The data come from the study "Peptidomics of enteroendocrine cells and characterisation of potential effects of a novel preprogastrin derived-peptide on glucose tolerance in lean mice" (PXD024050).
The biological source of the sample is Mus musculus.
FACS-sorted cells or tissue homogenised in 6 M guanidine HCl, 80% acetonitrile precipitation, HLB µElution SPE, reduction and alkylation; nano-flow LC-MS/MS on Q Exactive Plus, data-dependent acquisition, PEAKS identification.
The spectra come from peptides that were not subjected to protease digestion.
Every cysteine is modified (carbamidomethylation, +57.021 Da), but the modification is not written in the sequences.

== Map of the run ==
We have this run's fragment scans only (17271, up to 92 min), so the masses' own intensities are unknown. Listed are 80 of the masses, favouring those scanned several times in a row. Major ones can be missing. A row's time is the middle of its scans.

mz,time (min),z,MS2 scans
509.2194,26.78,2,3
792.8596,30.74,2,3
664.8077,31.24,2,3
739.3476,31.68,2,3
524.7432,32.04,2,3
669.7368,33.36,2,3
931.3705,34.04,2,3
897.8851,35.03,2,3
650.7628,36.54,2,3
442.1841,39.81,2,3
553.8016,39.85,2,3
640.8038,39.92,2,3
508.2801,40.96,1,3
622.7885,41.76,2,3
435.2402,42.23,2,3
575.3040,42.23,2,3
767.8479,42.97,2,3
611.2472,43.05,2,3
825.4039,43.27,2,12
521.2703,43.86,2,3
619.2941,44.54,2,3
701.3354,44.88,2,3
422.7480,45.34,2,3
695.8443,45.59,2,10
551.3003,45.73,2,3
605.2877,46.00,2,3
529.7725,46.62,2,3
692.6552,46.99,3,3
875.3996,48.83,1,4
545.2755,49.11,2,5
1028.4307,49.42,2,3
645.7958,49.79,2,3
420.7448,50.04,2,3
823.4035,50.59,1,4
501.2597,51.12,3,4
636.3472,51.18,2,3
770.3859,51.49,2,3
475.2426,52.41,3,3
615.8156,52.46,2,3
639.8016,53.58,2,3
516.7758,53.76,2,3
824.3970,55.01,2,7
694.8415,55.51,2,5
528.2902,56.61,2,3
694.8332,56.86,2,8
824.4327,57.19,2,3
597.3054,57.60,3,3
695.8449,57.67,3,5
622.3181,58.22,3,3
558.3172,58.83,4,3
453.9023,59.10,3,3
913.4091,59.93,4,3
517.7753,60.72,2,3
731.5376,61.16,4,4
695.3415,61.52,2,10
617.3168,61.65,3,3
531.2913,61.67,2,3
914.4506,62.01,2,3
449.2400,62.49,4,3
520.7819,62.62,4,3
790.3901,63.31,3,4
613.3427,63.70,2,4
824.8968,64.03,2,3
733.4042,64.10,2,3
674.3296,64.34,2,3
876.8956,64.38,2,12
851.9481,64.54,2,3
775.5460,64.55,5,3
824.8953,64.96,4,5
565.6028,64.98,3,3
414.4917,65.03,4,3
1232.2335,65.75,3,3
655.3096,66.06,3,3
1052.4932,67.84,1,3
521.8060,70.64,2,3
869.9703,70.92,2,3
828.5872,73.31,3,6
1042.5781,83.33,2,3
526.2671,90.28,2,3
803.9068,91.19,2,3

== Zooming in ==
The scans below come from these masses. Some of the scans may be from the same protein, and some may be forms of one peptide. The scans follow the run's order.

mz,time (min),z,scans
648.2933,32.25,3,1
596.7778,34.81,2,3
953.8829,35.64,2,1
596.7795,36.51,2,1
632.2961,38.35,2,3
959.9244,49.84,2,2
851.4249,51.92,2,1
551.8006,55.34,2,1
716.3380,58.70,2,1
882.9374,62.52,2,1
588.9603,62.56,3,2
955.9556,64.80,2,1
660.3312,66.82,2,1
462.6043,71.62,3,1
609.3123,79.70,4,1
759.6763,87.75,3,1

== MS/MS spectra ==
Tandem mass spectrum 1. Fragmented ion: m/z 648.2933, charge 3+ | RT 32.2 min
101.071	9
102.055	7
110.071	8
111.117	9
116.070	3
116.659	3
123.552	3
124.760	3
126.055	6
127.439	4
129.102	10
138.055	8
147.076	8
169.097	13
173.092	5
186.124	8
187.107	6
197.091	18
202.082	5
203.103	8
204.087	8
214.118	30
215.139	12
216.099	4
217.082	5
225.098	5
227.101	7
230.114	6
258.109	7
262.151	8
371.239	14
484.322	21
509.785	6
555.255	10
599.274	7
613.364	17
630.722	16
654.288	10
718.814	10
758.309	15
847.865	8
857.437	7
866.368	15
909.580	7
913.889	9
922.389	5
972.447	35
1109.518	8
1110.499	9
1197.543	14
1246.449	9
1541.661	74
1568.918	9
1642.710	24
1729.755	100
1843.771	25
Assigned peaks:
immonium E: 102.055
immonium H: 110.071
y3^2+: 186.124
b2-NH3: 197.091
int NS: 202.082
b2: 214.118
y2: 215.139
int SE: 217.082
int SH: 225.098
y3: 371.239
y4: 484.322
y9^2+: 555.255
y5: 613.364
y11-H2O^2+: 654.288
y12-H2O^2+: 718.814
y7: 857.437
y16-NH3^2+: 913.889
y16^2+: 922.389
y8: 972.447
y9: 1109.518
y13: 1541.661
y14: 1642.710
y15: 1729.755
y16: 1843.771
Proposed peptide: VNSTSEESHDEDEIRPV [confident]

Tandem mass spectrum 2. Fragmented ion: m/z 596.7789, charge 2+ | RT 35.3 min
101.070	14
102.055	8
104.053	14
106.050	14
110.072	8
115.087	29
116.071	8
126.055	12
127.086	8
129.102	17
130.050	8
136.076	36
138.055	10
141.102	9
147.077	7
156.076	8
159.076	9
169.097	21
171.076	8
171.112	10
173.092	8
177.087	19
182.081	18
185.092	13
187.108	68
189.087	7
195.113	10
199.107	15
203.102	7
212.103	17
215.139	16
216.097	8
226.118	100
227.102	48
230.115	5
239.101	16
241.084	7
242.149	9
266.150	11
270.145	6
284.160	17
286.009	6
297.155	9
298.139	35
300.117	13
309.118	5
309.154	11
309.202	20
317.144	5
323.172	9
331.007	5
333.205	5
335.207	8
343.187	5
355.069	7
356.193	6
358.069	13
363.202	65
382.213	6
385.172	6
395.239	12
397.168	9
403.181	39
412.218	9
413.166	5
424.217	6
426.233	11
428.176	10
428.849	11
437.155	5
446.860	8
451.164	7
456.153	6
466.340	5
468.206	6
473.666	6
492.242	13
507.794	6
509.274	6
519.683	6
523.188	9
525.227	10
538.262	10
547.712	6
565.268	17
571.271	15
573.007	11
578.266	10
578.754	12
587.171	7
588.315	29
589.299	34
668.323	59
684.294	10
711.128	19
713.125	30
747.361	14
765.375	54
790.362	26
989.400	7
Assigned peaks:
immonium Q: 101.070
immonium E: 102.055
y1: 106.050
y2-H2O: 159.076
y2: 177.087
b3: 300.117
y4-H2O: 385.172
y4: 403.181
b4: 428.176
b5: 525.227
y6: 571.271
y7: 668.323
y8-H2O: 747.361
y8: 765.375
b8: 790.362
Proposed peptide: SDPQPPPAPEAS [confident]

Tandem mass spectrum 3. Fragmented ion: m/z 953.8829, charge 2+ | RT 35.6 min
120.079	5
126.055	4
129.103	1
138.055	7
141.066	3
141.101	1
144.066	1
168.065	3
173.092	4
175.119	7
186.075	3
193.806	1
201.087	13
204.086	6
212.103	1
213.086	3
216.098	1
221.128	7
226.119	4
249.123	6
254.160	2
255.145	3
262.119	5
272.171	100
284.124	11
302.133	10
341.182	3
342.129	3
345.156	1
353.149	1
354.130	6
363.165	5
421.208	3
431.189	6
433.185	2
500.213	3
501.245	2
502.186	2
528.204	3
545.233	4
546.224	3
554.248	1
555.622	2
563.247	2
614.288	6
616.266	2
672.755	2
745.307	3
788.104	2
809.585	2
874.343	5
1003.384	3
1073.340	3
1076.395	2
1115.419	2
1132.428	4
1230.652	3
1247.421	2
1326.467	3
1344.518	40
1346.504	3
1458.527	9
Assigned peaks:
immonium F: 120.079
a2: 173.092
y1: 175.119
b2: 201.087
int NP: 212.103
int PD: 213.086
int TF-CO: 221.128
int TF: 249.123
y2-H2O: 254.160
y2-NH3: 255.145
int FN: 262.119
y2: 272.171
b3-H2O: 284.124
b3: 302.133
int PDE: 342.129
int TFN-H2O: 345.156
int TFN: 363.165
b4-H2O: 431.189
y4: 501.245
b5-H2O: 545.233
b5-NH3: 546.224
b5: 563.247
y5: 616.266
y11^2+: 672.755
y6: 745.307
y7: 874.343
y8: 1003.384
y9-NH3: 1115.419
y9: 1132.428
y11: 1344.518
Proposed peptide: AETFNPDEEEEDNDPR [confident]

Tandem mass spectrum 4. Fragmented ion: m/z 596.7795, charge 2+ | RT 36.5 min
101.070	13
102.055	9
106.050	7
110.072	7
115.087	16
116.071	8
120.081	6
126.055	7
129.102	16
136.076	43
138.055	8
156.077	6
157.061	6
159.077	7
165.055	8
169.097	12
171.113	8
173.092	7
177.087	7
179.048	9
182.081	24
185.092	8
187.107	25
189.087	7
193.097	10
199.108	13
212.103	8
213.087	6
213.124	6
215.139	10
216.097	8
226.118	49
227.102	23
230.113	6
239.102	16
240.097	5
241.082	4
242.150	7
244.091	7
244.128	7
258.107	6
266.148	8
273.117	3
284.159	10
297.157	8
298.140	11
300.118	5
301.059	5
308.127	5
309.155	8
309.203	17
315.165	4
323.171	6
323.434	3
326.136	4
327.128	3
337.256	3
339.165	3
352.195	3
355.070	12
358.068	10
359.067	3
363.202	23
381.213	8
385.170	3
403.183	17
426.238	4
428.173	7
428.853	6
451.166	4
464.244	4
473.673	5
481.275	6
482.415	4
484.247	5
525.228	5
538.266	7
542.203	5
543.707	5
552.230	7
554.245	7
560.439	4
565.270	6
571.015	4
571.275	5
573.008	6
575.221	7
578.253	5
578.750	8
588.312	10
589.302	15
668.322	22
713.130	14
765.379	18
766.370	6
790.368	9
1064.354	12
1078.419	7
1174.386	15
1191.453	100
The same precursor as scan 2. The peaks in common include scan 2's b5, b8, y1, y2, y4, y6, y7 and y8.
Assigned peaks:
immonium Q: 101.070
immonium E: 102.055
y1: 106.050
y2-H2O: 159.077
y2: 177.087
b3: 300.118
y4-H2O: 385.170
y4: 403.183
b4: 428.173
b5: 525.228
y6: 571.275
y7: 668.322
y8: 765.379
b8: 790.368
Proposed peptide: SDPQPPPAPEAS [probable]

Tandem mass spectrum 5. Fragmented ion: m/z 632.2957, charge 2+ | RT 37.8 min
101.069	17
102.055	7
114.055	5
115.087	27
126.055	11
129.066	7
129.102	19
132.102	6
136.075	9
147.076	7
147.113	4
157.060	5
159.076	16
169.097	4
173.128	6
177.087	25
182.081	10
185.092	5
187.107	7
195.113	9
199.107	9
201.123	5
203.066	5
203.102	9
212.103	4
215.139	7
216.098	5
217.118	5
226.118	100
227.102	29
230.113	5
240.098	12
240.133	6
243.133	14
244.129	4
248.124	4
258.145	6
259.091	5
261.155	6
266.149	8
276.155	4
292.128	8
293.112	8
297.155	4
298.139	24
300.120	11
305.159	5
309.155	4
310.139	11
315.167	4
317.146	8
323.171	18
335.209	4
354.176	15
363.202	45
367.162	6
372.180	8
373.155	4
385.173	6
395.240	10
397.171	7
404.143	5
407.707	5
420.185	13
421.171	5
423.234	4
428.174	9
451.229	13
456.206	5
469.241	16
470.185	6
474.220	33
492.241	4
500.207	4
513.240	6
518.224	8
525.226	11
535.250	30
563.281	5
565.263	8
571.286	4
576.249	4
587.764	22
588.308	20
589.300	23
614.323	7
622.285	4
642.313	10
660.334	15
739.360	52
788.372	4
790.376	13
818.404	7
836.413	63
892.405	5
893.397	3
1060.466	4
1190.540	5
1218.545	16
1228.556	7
Relative to scan 4, the neutral mass is about 71.03 Da heavier. The peaks in common include scan 4's b3, b4, b5 and b8. Moved by the same mass: scan 4's y1 to 177.087 (y2 here), y2 to 248.124 (y3 here), y4 to 474.220 (y5 here), y6 to 642.313 (y7 here), y7 to 739.360 (y8 here).
Assigned peaks:
immonium Q: 101.069
immonium E: 102.055
y2-H2O: 159.076
y2: 177.087
b2: 203.066
y3-H2O: 230.113
y3: 248.124
int PPA: 266.149
int APE: 298.139
b3: 300.120
int PQP: 323.171
int PPPA: 363.202
int PEAS: 385.173
b4: 428.174
y5-H2O: 456.206
y5: 474.220
int PPAPE: 492.241
b5: 525.226
int PPAPEA: 563.281
int PPPAPE: 589.300
b6: 622.285
y7: 642.313
y8: 739.360
b8: 790.376
y9-H2O: 818.404
y9: 836.413
Proposed peptide: SDPQPPPAPEASA [confident]

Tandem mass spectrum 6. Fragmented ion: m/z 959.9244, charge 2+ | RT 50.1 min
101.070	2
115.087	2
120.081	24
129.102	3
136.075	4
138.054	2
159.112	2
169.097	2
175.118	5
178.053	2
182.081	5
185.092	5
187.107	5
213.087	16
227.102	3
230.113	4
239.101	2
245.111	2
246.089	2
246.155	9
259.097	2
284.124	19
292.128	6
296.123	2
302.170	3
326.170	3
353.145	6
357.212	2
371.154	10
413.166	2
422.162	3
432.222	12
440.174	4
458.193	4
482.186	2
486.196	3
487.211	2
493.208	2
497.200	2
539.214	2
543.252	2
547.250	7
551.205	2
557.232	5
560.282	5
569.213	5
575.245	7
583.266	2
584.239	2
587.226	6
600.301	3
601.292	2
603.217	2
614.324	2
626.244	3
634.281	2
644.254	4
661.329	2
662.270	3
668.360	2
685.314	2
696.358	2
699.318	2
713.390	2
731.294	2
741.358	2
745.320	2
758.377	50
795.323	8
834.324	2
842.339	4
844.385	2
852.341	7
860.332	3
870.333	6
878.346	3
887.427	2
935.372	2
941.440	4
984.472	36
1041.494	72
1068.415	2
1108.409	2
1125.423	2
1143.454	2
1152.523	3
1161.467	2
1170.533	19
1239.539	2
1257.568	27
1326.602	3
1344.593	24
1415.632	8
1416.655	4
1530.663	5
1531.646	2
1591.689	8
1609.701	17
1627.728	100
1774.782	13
Assigned peaks:
immonium Q: 101.070
immonium F: 120.081
y1: 175.118
int PD-CO: 185.092
int PD: 213.087
int PE: 227.102
int TQ: 230.113
y2: 246.155
int PDA: 284.124
b3: 292.128
int PDAS: 371.154
int EGPE: 413.166
y4: 432.222
b5-H2O: 486.196
y5-NH3: 543.252
a6: 547.250
b6-H2O: 557.232
y5: 560.282
b6: 575.245
int PDASSE: 587.226
a7: 634.281
y6: 661.329
b7: 662.270
y14-H2O^2+: 699.318
b8-H2O: 731.294
y7-NH3: 741.358
y7: 758.377
b9-H2O: 860.332
b9: 878.346
y8: 887.427
b10: 935.372
y9: 984.472
y10: 1041.494
b12-H2O: 1143.454
y11-H2O: 1152.523
b12: 1161.467
y11: 1170.533
y12: 1257.568
y13: 1344.593
y14: 1415.632
y15: 1530.663
y16-H2O: 1609.701
y16: 1627.728
y17: 1774.782
Proposed peptide: SGFPDASSEGPEPTQGEAR [confident]
Looks chimeric with: NMGGPYGGGNYGPGGSGGSGGY (2+, m/z 960.38): y1 182.081, y2 239.101, b2 246.089, y3 296.123, y5 440.174, y6 497.200, y10 795.323, y11 852.341, b11 1068.415

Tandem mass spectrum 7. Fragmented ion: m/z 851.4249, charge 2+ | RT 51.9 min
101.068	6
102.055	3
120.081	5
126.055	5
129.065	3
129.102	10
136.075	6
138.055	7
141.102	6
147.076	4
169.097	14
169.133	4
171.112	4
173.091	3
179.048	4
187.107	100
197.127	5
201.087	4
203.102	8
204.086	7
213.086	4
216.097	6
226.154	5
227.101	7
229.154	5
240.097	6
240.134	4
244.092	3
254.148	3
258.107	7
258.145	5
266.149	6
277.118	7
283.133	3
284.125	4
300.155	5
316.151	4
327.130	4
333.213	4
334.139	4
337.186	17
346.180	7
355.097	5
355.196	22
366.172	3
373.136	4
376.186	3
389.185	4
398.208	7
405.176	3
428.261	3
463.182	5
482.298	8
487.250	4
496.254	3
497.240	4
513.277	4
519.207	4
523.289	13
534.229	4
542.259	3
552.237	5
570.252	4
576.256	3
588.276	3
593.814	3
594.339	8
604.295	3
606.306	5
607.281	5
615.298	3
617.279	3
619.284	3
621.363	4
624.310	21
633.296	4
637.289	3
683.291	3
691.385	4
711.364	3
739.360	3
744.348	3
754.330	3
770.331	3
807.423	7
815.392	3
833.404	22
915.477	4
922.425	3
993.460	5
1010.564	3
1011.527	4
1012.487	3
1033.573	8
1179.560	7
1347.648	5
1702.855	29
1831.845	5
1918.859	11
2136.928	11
Assigned peaks:
y2-H2O: 169.097
b2: 171.112
y2: 187.107
b3-H2O: 240.134
int GDA: 244.092
b3: 258.145
int PAP: 266.149
int DAP: 284.125
b4-H2O: 337.186
b4: 355.196
y6: 523.289
b8: 711.364
b11-H2O: 922.425
b12-H2O: 993.460
b14: 1179.560
b16: 1347.648
Proposed peptide: AVSPDLGAGGDAPAPAPAPA [probable]

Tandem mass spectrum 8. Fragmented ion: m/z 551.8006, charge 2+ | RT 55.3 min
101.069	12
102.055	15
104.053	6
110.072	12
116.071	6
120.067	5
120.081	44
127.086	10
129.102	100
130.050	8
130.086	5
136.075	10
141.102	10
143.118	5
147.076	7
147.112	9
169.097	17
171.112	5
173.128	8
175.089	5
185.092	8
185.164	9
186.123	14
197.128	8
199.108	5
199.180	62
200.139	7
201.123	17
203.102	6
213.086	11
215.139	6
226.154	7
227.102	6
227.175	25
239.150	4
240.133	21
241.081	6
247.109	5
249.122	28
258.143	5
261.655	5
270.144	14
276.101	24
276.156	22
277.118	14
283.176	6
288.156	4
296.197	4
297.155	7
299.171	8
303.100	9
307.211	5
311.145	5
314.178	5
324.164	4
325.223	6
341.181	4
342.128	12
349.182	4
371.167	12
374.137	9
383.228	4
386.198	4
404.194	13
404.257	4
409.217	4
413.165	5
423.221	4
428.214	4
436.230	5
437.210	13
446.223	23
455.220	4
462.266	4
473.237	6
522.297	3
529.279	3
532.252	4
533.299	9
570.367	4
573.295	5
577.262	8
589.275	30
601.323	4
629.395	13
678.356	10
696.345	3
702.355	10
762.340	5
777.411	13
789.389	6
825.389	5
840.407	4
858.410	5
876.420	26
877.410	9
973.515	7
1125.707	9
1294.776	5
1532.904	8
Assigned peaks:
immonium Q: 101.069
a2: 199.180
b2: 227.175
int SLG-H2O: 240.133
int SLG: 258.143
int LSS-H2O: 270.144
y2: 276.101
int LSS: 288.156
b3-H2O: 296.197
int LGQ: 299.171
int GQK: 314.178
b4-H2O: 383.228
int SLGQ: 386.198
y3: 404.194
y4: 532.252
y5: 589.275
y6: 702.355
y7: 789.389
y8-H2O: 858.410
y8: 876.420
Proposed peptide: LLSSLGQKPC [confident]

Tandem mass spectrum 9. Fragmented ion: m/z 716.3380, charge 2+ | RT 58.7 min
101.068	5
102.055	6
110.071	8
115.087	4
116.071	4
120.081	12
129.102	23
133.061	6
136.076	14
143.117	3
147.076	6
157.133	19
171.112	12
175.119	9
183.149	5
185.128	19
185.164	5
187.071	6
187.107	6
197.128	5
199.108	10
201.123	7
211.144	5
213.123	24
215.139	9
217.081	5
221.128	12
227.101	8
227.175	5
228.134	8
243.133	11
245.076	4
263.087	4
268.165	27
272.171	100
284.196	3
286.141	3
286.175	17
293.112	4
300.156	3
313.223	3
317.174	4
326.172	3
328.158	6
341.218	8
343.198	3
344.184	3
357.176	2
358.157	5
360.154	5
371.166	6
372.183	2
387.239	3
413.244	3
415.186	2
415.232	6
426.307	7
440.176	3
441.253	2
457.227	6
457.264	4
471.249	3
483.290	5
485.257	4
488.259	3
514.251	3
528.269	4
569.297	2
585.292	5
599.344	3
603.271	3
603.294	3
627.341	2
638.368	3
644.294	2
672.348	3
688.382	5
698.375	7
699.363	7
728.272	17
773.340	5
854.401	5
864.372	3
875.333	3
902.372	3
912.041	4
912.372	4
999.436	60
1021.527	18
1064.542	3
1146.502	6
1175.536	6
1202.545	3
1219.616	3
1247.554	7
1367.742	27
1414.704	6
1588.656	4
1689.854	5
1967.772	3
Assigned peaks:
immonium E: 102.055
immonium F: 120.081
a2: 157.133
y1: 175.119
b2: 185.128
b3-H2O: 268.165
y2: 272.171
b3: 286.175
b4-H2O: 415.232
y5: 644.294
int PEEQED: 728.272
y6: 773.340
y8: 999.436
y9: 1146.502
y10: 1247.554
Proposed peptide: AITFPEEQEDPR [confident]

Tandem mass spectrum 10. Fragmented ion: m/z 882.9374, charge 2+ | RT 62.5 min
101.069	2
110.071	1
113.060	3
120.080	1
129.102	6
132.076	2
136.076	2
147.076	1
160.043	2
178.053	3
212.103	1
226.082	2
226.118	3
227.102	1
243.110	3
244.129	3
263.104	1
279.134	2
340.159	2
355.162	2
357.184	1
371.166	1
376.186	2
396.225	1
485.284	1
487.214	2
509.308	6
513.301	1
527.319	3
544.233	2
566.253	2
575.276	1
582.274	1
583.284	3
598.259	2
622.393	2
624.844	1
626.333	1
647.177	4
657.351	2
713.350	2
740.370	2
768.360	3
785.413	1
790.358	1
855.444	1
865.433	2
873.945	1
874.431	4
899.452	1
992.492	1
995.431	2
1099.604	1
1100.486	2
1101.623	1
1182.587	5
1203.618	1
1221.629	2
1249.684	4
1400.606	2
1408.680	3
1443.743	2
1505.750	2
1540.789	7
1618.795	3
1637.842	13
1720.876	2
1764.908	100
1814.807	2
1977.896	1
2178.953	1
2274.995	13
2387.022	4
Assigned peaks:
immonium Q: 101.069
y1: 147.076
b2-NH3: 226.118
b3-NH3: 340.159
b3: 357.184
y4: 487.214
y5: 544.233
b5-NH3: 566.253
b5: 583.284
y7: 785.413
prec-NH3^2+: 874.431
y8: 899.452
y10: 1182.587
b10-H2O: 1203.618
b10: 1221.629
y12: 1408.680
b14: 1618.795
Proposed peptide: KNNPEPWNKLGPNEQ [probable]

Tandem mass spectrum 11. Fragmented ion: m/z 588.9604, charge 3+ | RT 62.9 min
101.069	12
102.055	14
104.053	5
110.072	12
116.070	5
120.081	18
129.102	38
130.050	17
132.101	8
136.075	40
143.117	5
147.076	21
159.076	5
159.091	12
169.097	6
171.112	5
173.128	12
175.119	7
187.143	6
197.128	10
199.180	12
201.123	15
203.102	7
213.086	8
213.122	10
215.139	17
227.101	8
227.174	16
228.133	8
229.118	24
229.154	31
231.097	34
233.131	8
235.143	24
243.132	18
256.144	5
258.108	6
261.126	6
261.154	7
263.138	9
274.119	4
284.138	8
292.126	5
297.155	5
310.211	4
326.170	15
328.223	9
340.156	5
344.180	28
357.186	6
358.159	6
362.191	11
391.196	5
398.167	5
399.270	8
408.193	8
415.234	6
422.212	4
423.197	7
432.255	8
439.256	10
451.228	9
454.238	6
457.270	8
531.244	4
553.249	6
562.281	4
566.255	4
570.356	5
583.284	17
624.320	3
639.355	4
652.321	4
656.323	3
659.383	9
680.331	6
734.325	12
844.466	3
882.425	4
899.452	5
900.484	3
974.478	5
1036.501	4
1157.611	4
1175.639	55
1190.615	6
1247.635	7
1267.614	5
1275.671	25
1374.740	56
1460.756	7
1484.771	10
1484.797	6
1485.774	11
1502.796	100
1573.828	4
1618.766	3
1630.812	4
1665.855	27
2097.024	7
The same neutral mass as scan 10, at another charge and at about the same time. Recurring here: scan 10's b3, b5, y1 and y8.
Assigned peaks:
immonium Q: 101.069
immonium E: 102.055
y1-NH3: 130.050
y1: 147.076
immonium W: 159.091
y2-H2O: 258.108
b3-NH3: 340.156
b3: 357.186
b4: 454.238
b5-NH3: 566.255
b5: 583.284
y11^2+: 656.323
b6: 680.331
y8-NH3: 882.425
y8: 899.452
Proposed peptide: KNNPEPWNKLGPNEQ [probable]

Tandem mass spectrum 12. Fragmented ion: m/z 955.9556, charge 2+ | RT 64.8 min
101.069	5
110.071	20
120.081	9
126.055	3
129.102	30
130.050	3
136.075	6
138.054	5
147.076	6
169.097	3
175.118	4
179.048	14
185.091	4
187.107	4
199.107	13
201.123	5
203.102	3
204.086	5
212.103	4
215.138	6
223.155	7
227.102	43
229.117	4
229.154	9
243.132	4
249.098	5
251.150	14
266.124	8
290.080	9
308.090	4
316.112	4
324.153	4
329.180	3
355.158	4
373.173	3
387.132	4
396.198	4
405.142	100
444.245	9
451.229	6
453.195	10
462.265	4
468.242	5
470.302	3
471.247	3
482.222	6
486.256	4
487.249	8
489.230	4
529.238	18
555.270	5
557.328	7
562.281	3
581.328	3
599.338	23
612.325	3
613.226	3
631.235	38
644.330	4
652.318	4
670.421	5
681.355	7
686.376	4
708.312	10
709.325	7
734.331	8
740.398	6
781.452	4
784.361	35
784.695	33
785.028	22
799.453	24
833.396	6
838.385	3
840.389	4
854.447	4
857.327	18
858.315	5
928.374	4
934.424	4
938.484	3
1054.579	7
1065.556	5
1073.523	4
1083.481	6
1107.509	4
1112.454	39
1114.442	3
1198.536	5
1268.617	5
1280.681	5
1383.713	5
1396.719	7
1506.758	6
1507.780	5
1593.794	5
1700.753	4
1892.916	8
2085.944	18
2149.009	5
Assigned peaks:
y1: 179.048
b2: 201.123
y2-H2O: 290.080
y2: 308.090
int PEP: 324.153
y3-H2O: 387.132
y3: 405.142
b4: 444.245
int PEPE: 453.195
int DILE: 471.247
int PSAPE: 482.222
b5: 557.328
y5-H2O: 613.226
y5: 631.235
b6: 670.421
b7-H2O: 781.452
b7: 799.453
y7: 857.327
y8: 928.374
b10: 1054.579
y10: 1112.454
b12: 1280.681
b14: 1506.758
Proposed peptide: SIKDILEPSAPEPEPEC [confident]

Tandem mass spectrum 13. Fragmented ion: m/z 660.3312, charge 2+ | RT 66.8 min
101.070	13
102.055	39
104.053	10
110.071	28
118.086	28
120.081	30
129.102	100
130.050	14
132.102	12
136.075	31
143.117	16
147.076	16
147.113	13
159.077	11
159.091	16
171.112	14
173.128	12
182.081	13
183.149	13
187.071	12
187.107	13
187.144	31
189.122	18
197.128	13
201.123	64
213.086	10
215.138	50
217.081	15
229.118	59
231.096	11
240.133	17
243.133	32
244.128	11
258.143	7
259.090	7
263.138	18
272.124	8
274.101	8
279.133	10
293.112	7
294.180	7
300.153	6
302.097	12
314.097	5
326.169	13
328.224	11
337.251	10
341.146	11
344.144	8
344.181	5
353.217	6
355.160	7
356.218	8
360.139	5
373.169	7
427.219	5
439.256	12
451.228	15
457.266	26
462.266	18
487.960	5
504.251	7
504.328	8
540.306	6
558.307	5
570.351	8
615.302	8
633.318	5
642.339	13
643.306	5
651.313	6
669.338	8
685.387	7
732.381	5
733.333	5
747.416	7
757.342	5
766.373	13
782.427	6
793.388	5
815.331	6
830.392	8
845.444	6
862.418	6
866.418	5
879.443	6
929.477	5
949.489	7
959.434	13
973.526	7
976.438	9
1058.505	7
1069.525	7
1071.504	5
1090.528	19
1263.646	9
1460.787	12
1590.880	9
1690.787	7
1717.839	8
Assigned peaks:
immonium E: 102.055
y1: 118.086
y2-H2O: 171.112
a2: 187.144
y2: 189.122
b2-H2O: 197.128
b2: 215.138
b3: 328.224
y4-H2O: 373.169
b4-H2O: 439.256
b4: 457.266
b5: 570.351
b7-H2O: 782.427
b8: 929.477
Proposed peptide: TLLEITEESDAV [confident]

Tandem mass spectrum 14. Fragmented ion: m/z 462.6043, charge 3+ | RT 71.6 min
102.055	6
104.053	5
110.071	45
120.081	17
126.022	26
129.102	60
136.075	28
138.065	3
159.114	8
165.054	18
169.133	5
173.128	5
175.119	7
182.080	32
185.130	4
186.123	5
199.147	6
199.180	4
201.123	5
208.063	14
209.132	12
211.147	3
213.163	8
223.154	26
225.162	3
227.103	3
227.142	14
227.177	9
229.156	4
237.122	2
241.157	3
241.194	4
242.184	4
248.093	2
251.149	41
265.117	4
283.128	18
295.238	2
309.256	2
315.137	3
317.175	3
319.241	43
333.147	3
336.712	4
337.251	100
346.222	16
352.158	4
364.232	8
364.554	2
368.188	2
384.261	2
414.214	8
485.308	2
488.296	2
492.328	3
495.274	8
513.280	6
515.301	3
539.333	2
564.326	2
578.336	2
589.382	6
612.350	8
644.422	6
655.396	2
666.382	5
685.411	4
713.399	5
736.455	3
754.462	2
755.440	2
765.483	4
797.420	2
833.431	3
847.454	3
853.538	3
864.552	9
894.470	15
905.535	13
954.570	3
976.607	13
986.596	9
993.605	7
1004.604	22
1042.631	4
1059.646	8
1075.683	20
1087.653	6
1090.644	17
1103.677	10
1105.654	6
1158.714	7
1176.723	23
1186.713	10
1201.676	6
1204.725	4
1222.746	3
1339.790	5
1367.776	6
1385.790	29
Assigned peaks:
immonium M: 104.053
immonium H: 110.071
immonium Y: 136.075
y1: 182.080
a2: 223.154
b2: 251.149
y2-H2O: 265.117
y2: 283.128
b3-H2O: 346.222
b3: 364.232
int GKVV: 384.261
int KPMG: 414.214
b4: 492.328
int PMGKV: 513.280
b5: 589.382
int PMGKVV: 612.350
y6: 666.382
y7: 797.420
y8: 894.470
b8: 905.535
a9: 976.607
b9-H2O: 986.596
b9: 1004.604
a10: 1075.683
b10: 1103.677
a11: 1176.723
b11-H2O: 1186.713
b11: 1204.725
prec: 1385.790
Proposed peptide: HLLKPMGKVVTY [confident]

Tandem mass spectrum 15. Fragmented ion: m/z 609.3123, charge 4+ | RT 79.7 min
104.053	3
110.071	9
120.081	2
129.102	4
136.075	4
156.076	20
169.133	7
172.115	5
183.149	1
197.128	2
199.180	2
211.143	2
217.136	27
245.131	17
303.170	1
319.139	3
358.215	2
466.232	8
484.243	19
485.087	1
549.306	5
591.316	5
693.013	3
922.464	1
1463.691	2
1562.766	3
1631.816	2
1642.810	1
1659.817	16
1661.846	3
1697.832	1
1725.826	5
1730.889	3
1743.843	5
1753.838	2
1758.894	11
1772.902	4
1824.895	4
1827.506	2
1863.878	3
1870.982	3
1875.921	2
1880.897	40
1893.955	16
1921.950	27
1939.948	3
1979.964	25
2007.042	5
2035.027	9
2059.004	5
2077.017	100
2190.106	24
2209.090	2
Assigned peaks:
immonium M: 104.053
immonium H: 110.071
immonium F: 120.081
immonium Y: 136.075
y1: 156.076
int PV-CO: 169.133
int LP-CO: 183.149
int PV: 197.128
int LP: 211.143
a2: 217.136
b2: 245.131
y2: 319.139
b3: 358.215
y19^3+: 693.013
y17-NH3: 1863.878
y17: 1880.897
y18: 1979.964
y19-H2O: 2059.004
y19: 2077.017
y20: 2190.106
Proposed peptide: MILPVGASSFREAMRIGAEVYH [probable]

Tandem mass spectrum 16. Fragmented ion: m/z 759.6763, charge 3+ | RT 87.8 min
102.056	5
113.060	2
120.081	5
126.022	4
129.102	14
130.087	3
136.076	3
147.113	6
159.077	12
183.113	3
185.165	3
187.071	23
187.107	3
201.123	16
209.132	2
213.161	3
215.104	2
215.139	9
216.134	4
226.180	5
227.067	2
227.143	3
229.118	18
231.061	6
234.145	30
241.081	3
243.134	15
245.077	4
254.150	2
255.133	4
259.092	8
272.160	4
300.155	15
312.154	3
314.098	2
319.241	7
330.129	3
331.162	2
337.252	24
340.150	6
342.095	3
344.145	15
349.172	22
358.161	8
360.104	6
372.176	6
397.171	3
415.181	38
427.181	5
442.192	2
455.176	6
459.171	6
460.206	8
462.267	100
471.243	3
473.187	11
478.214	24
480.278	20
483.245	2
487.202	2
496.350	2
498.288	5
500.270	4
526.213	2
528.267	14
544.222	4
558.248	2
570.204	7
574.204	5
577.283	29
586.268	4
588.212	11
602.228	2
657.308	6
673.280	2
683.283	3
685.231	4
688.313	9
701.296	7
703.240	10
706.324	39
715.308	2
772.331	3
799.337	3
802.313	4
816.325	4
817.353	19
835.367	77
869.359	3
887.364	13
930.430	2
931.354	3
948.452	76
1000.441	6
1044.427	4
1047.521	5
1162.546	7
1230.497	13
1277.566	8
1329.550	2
Assigned peaks:
immonium E: 102.056
y1-H2O: 129.102
y1-NH3: 130.087
y1: 147.113
a2: 159.077
int VI-CO: 185.165
b2: 187.071
int DV-CO: 187.107
int ID-CO: 201.123
int VI: 213.161
int DV: 215.104
int IE-CO: 215.139
y2-H2O: 216.134
int ED-H2O: 227.067
int ID: 229.118
int DD: 231.061
y2: 234.145
int EE-H2O: 241.081
int IE: 243.134
int ED: 245.077
int EE: 259.092
a3: 272.160
b3: 300.155
int DDV: 330.129
y3-H2O: 331.162
int DIE-H2O: 340.150
int EDD-H2O: 342.095
int DDL: 344.145
y3: 349.172
int DIE: 358.161
int EDD: 360.104
int IEE: 372.176
b4-H2O: 397.171
b4: 415.181
int DDLD: 459.171
y4-H2O: 460.206
int IDIE: 471.243
int DIED: 473.187
y4: 478.214
int EEVE: 487.202
a5: 500.270
b5: 528.267
y5: 577.283
b6: 657.308
y6-H2O: 688.313
y6: 706.324
b7: 772.331
y7-H2O: 817.353
y7: 835.367
b8-H2O: 869.359
b8: 887.364
y8: 948.452
b9: 1000.441
y9: 1047.521
y10: 1162.546
b11: 1230.497
y11: 1277.566
Proposed peptide: DAIDIEDDLDDVIEEVEDSK [confident]

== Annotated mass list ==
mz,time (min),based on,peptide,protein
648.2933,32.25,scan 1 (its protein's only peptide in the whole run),VNSTSEESHDEDEIRPV,Atad1 (rests on one peptide)
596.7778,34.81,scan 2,SDPQPPPAPEAS,Vat1
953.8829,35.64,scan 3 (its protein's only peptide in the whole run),AETFNPDEEEEDNDPR,Prkar2a (rests on one peptide)
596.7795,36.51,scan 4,SDPQPPPAPEAS,Vat1
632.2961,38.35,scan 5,SDPQPPPAPEASA,Vat1
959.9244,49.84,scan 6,SGFPDASSEGPEPTQGEAR,Cavin1
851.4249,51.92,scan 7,AVSPDLGAGGDAPAPAPAPA,Dgat1
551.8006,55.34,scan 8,LLSSLGQKPC,Gsdmd
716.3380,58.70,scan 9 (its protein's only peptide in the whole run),AITFPEEQEDPR,Prrc1 (rests on one peptide)
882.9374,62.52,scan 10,KNNPEPWNKLGPNEQ,Ndufa4
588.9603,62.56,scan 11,KNNPEPWNKLGPNEQ,Ndufa4
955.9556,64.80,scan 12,SIKDILEPSAPEPEPEC,Gsdmd
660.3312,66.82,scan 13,TLLEITEESDAV,Cavin1
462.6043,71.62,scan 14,HLLKPMGKVVTY,Vat1
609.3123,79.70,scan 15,MILPVGASSFREAMRIGAEVYH,Eno1
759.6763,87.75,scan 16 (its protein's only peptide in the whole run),DAIDIEDDLDDVIEEVEDSK,Canx (rests on one peptide)

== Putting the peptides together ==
- Scans 2, 4, 5 and 14: 3 peptides of Synaptic vesicle membrane protein VAT-1 homolog (Vat1, Q62465). These scans cover residues 42-54 and 287-298 of its 406 residues.
- Scans 6 and 13: 2 peptides of Caveolae-associated protein 1 (Cavin1, O54724). These scans cover residues 14-32 and 373-384 of its 392 residues.
- Scans 8 and 12: 2 peptides of Gasdermin-D (Gsdmd, Q9D8T2). These scans cover residues 61-77 and 478-487 of its 487 residues.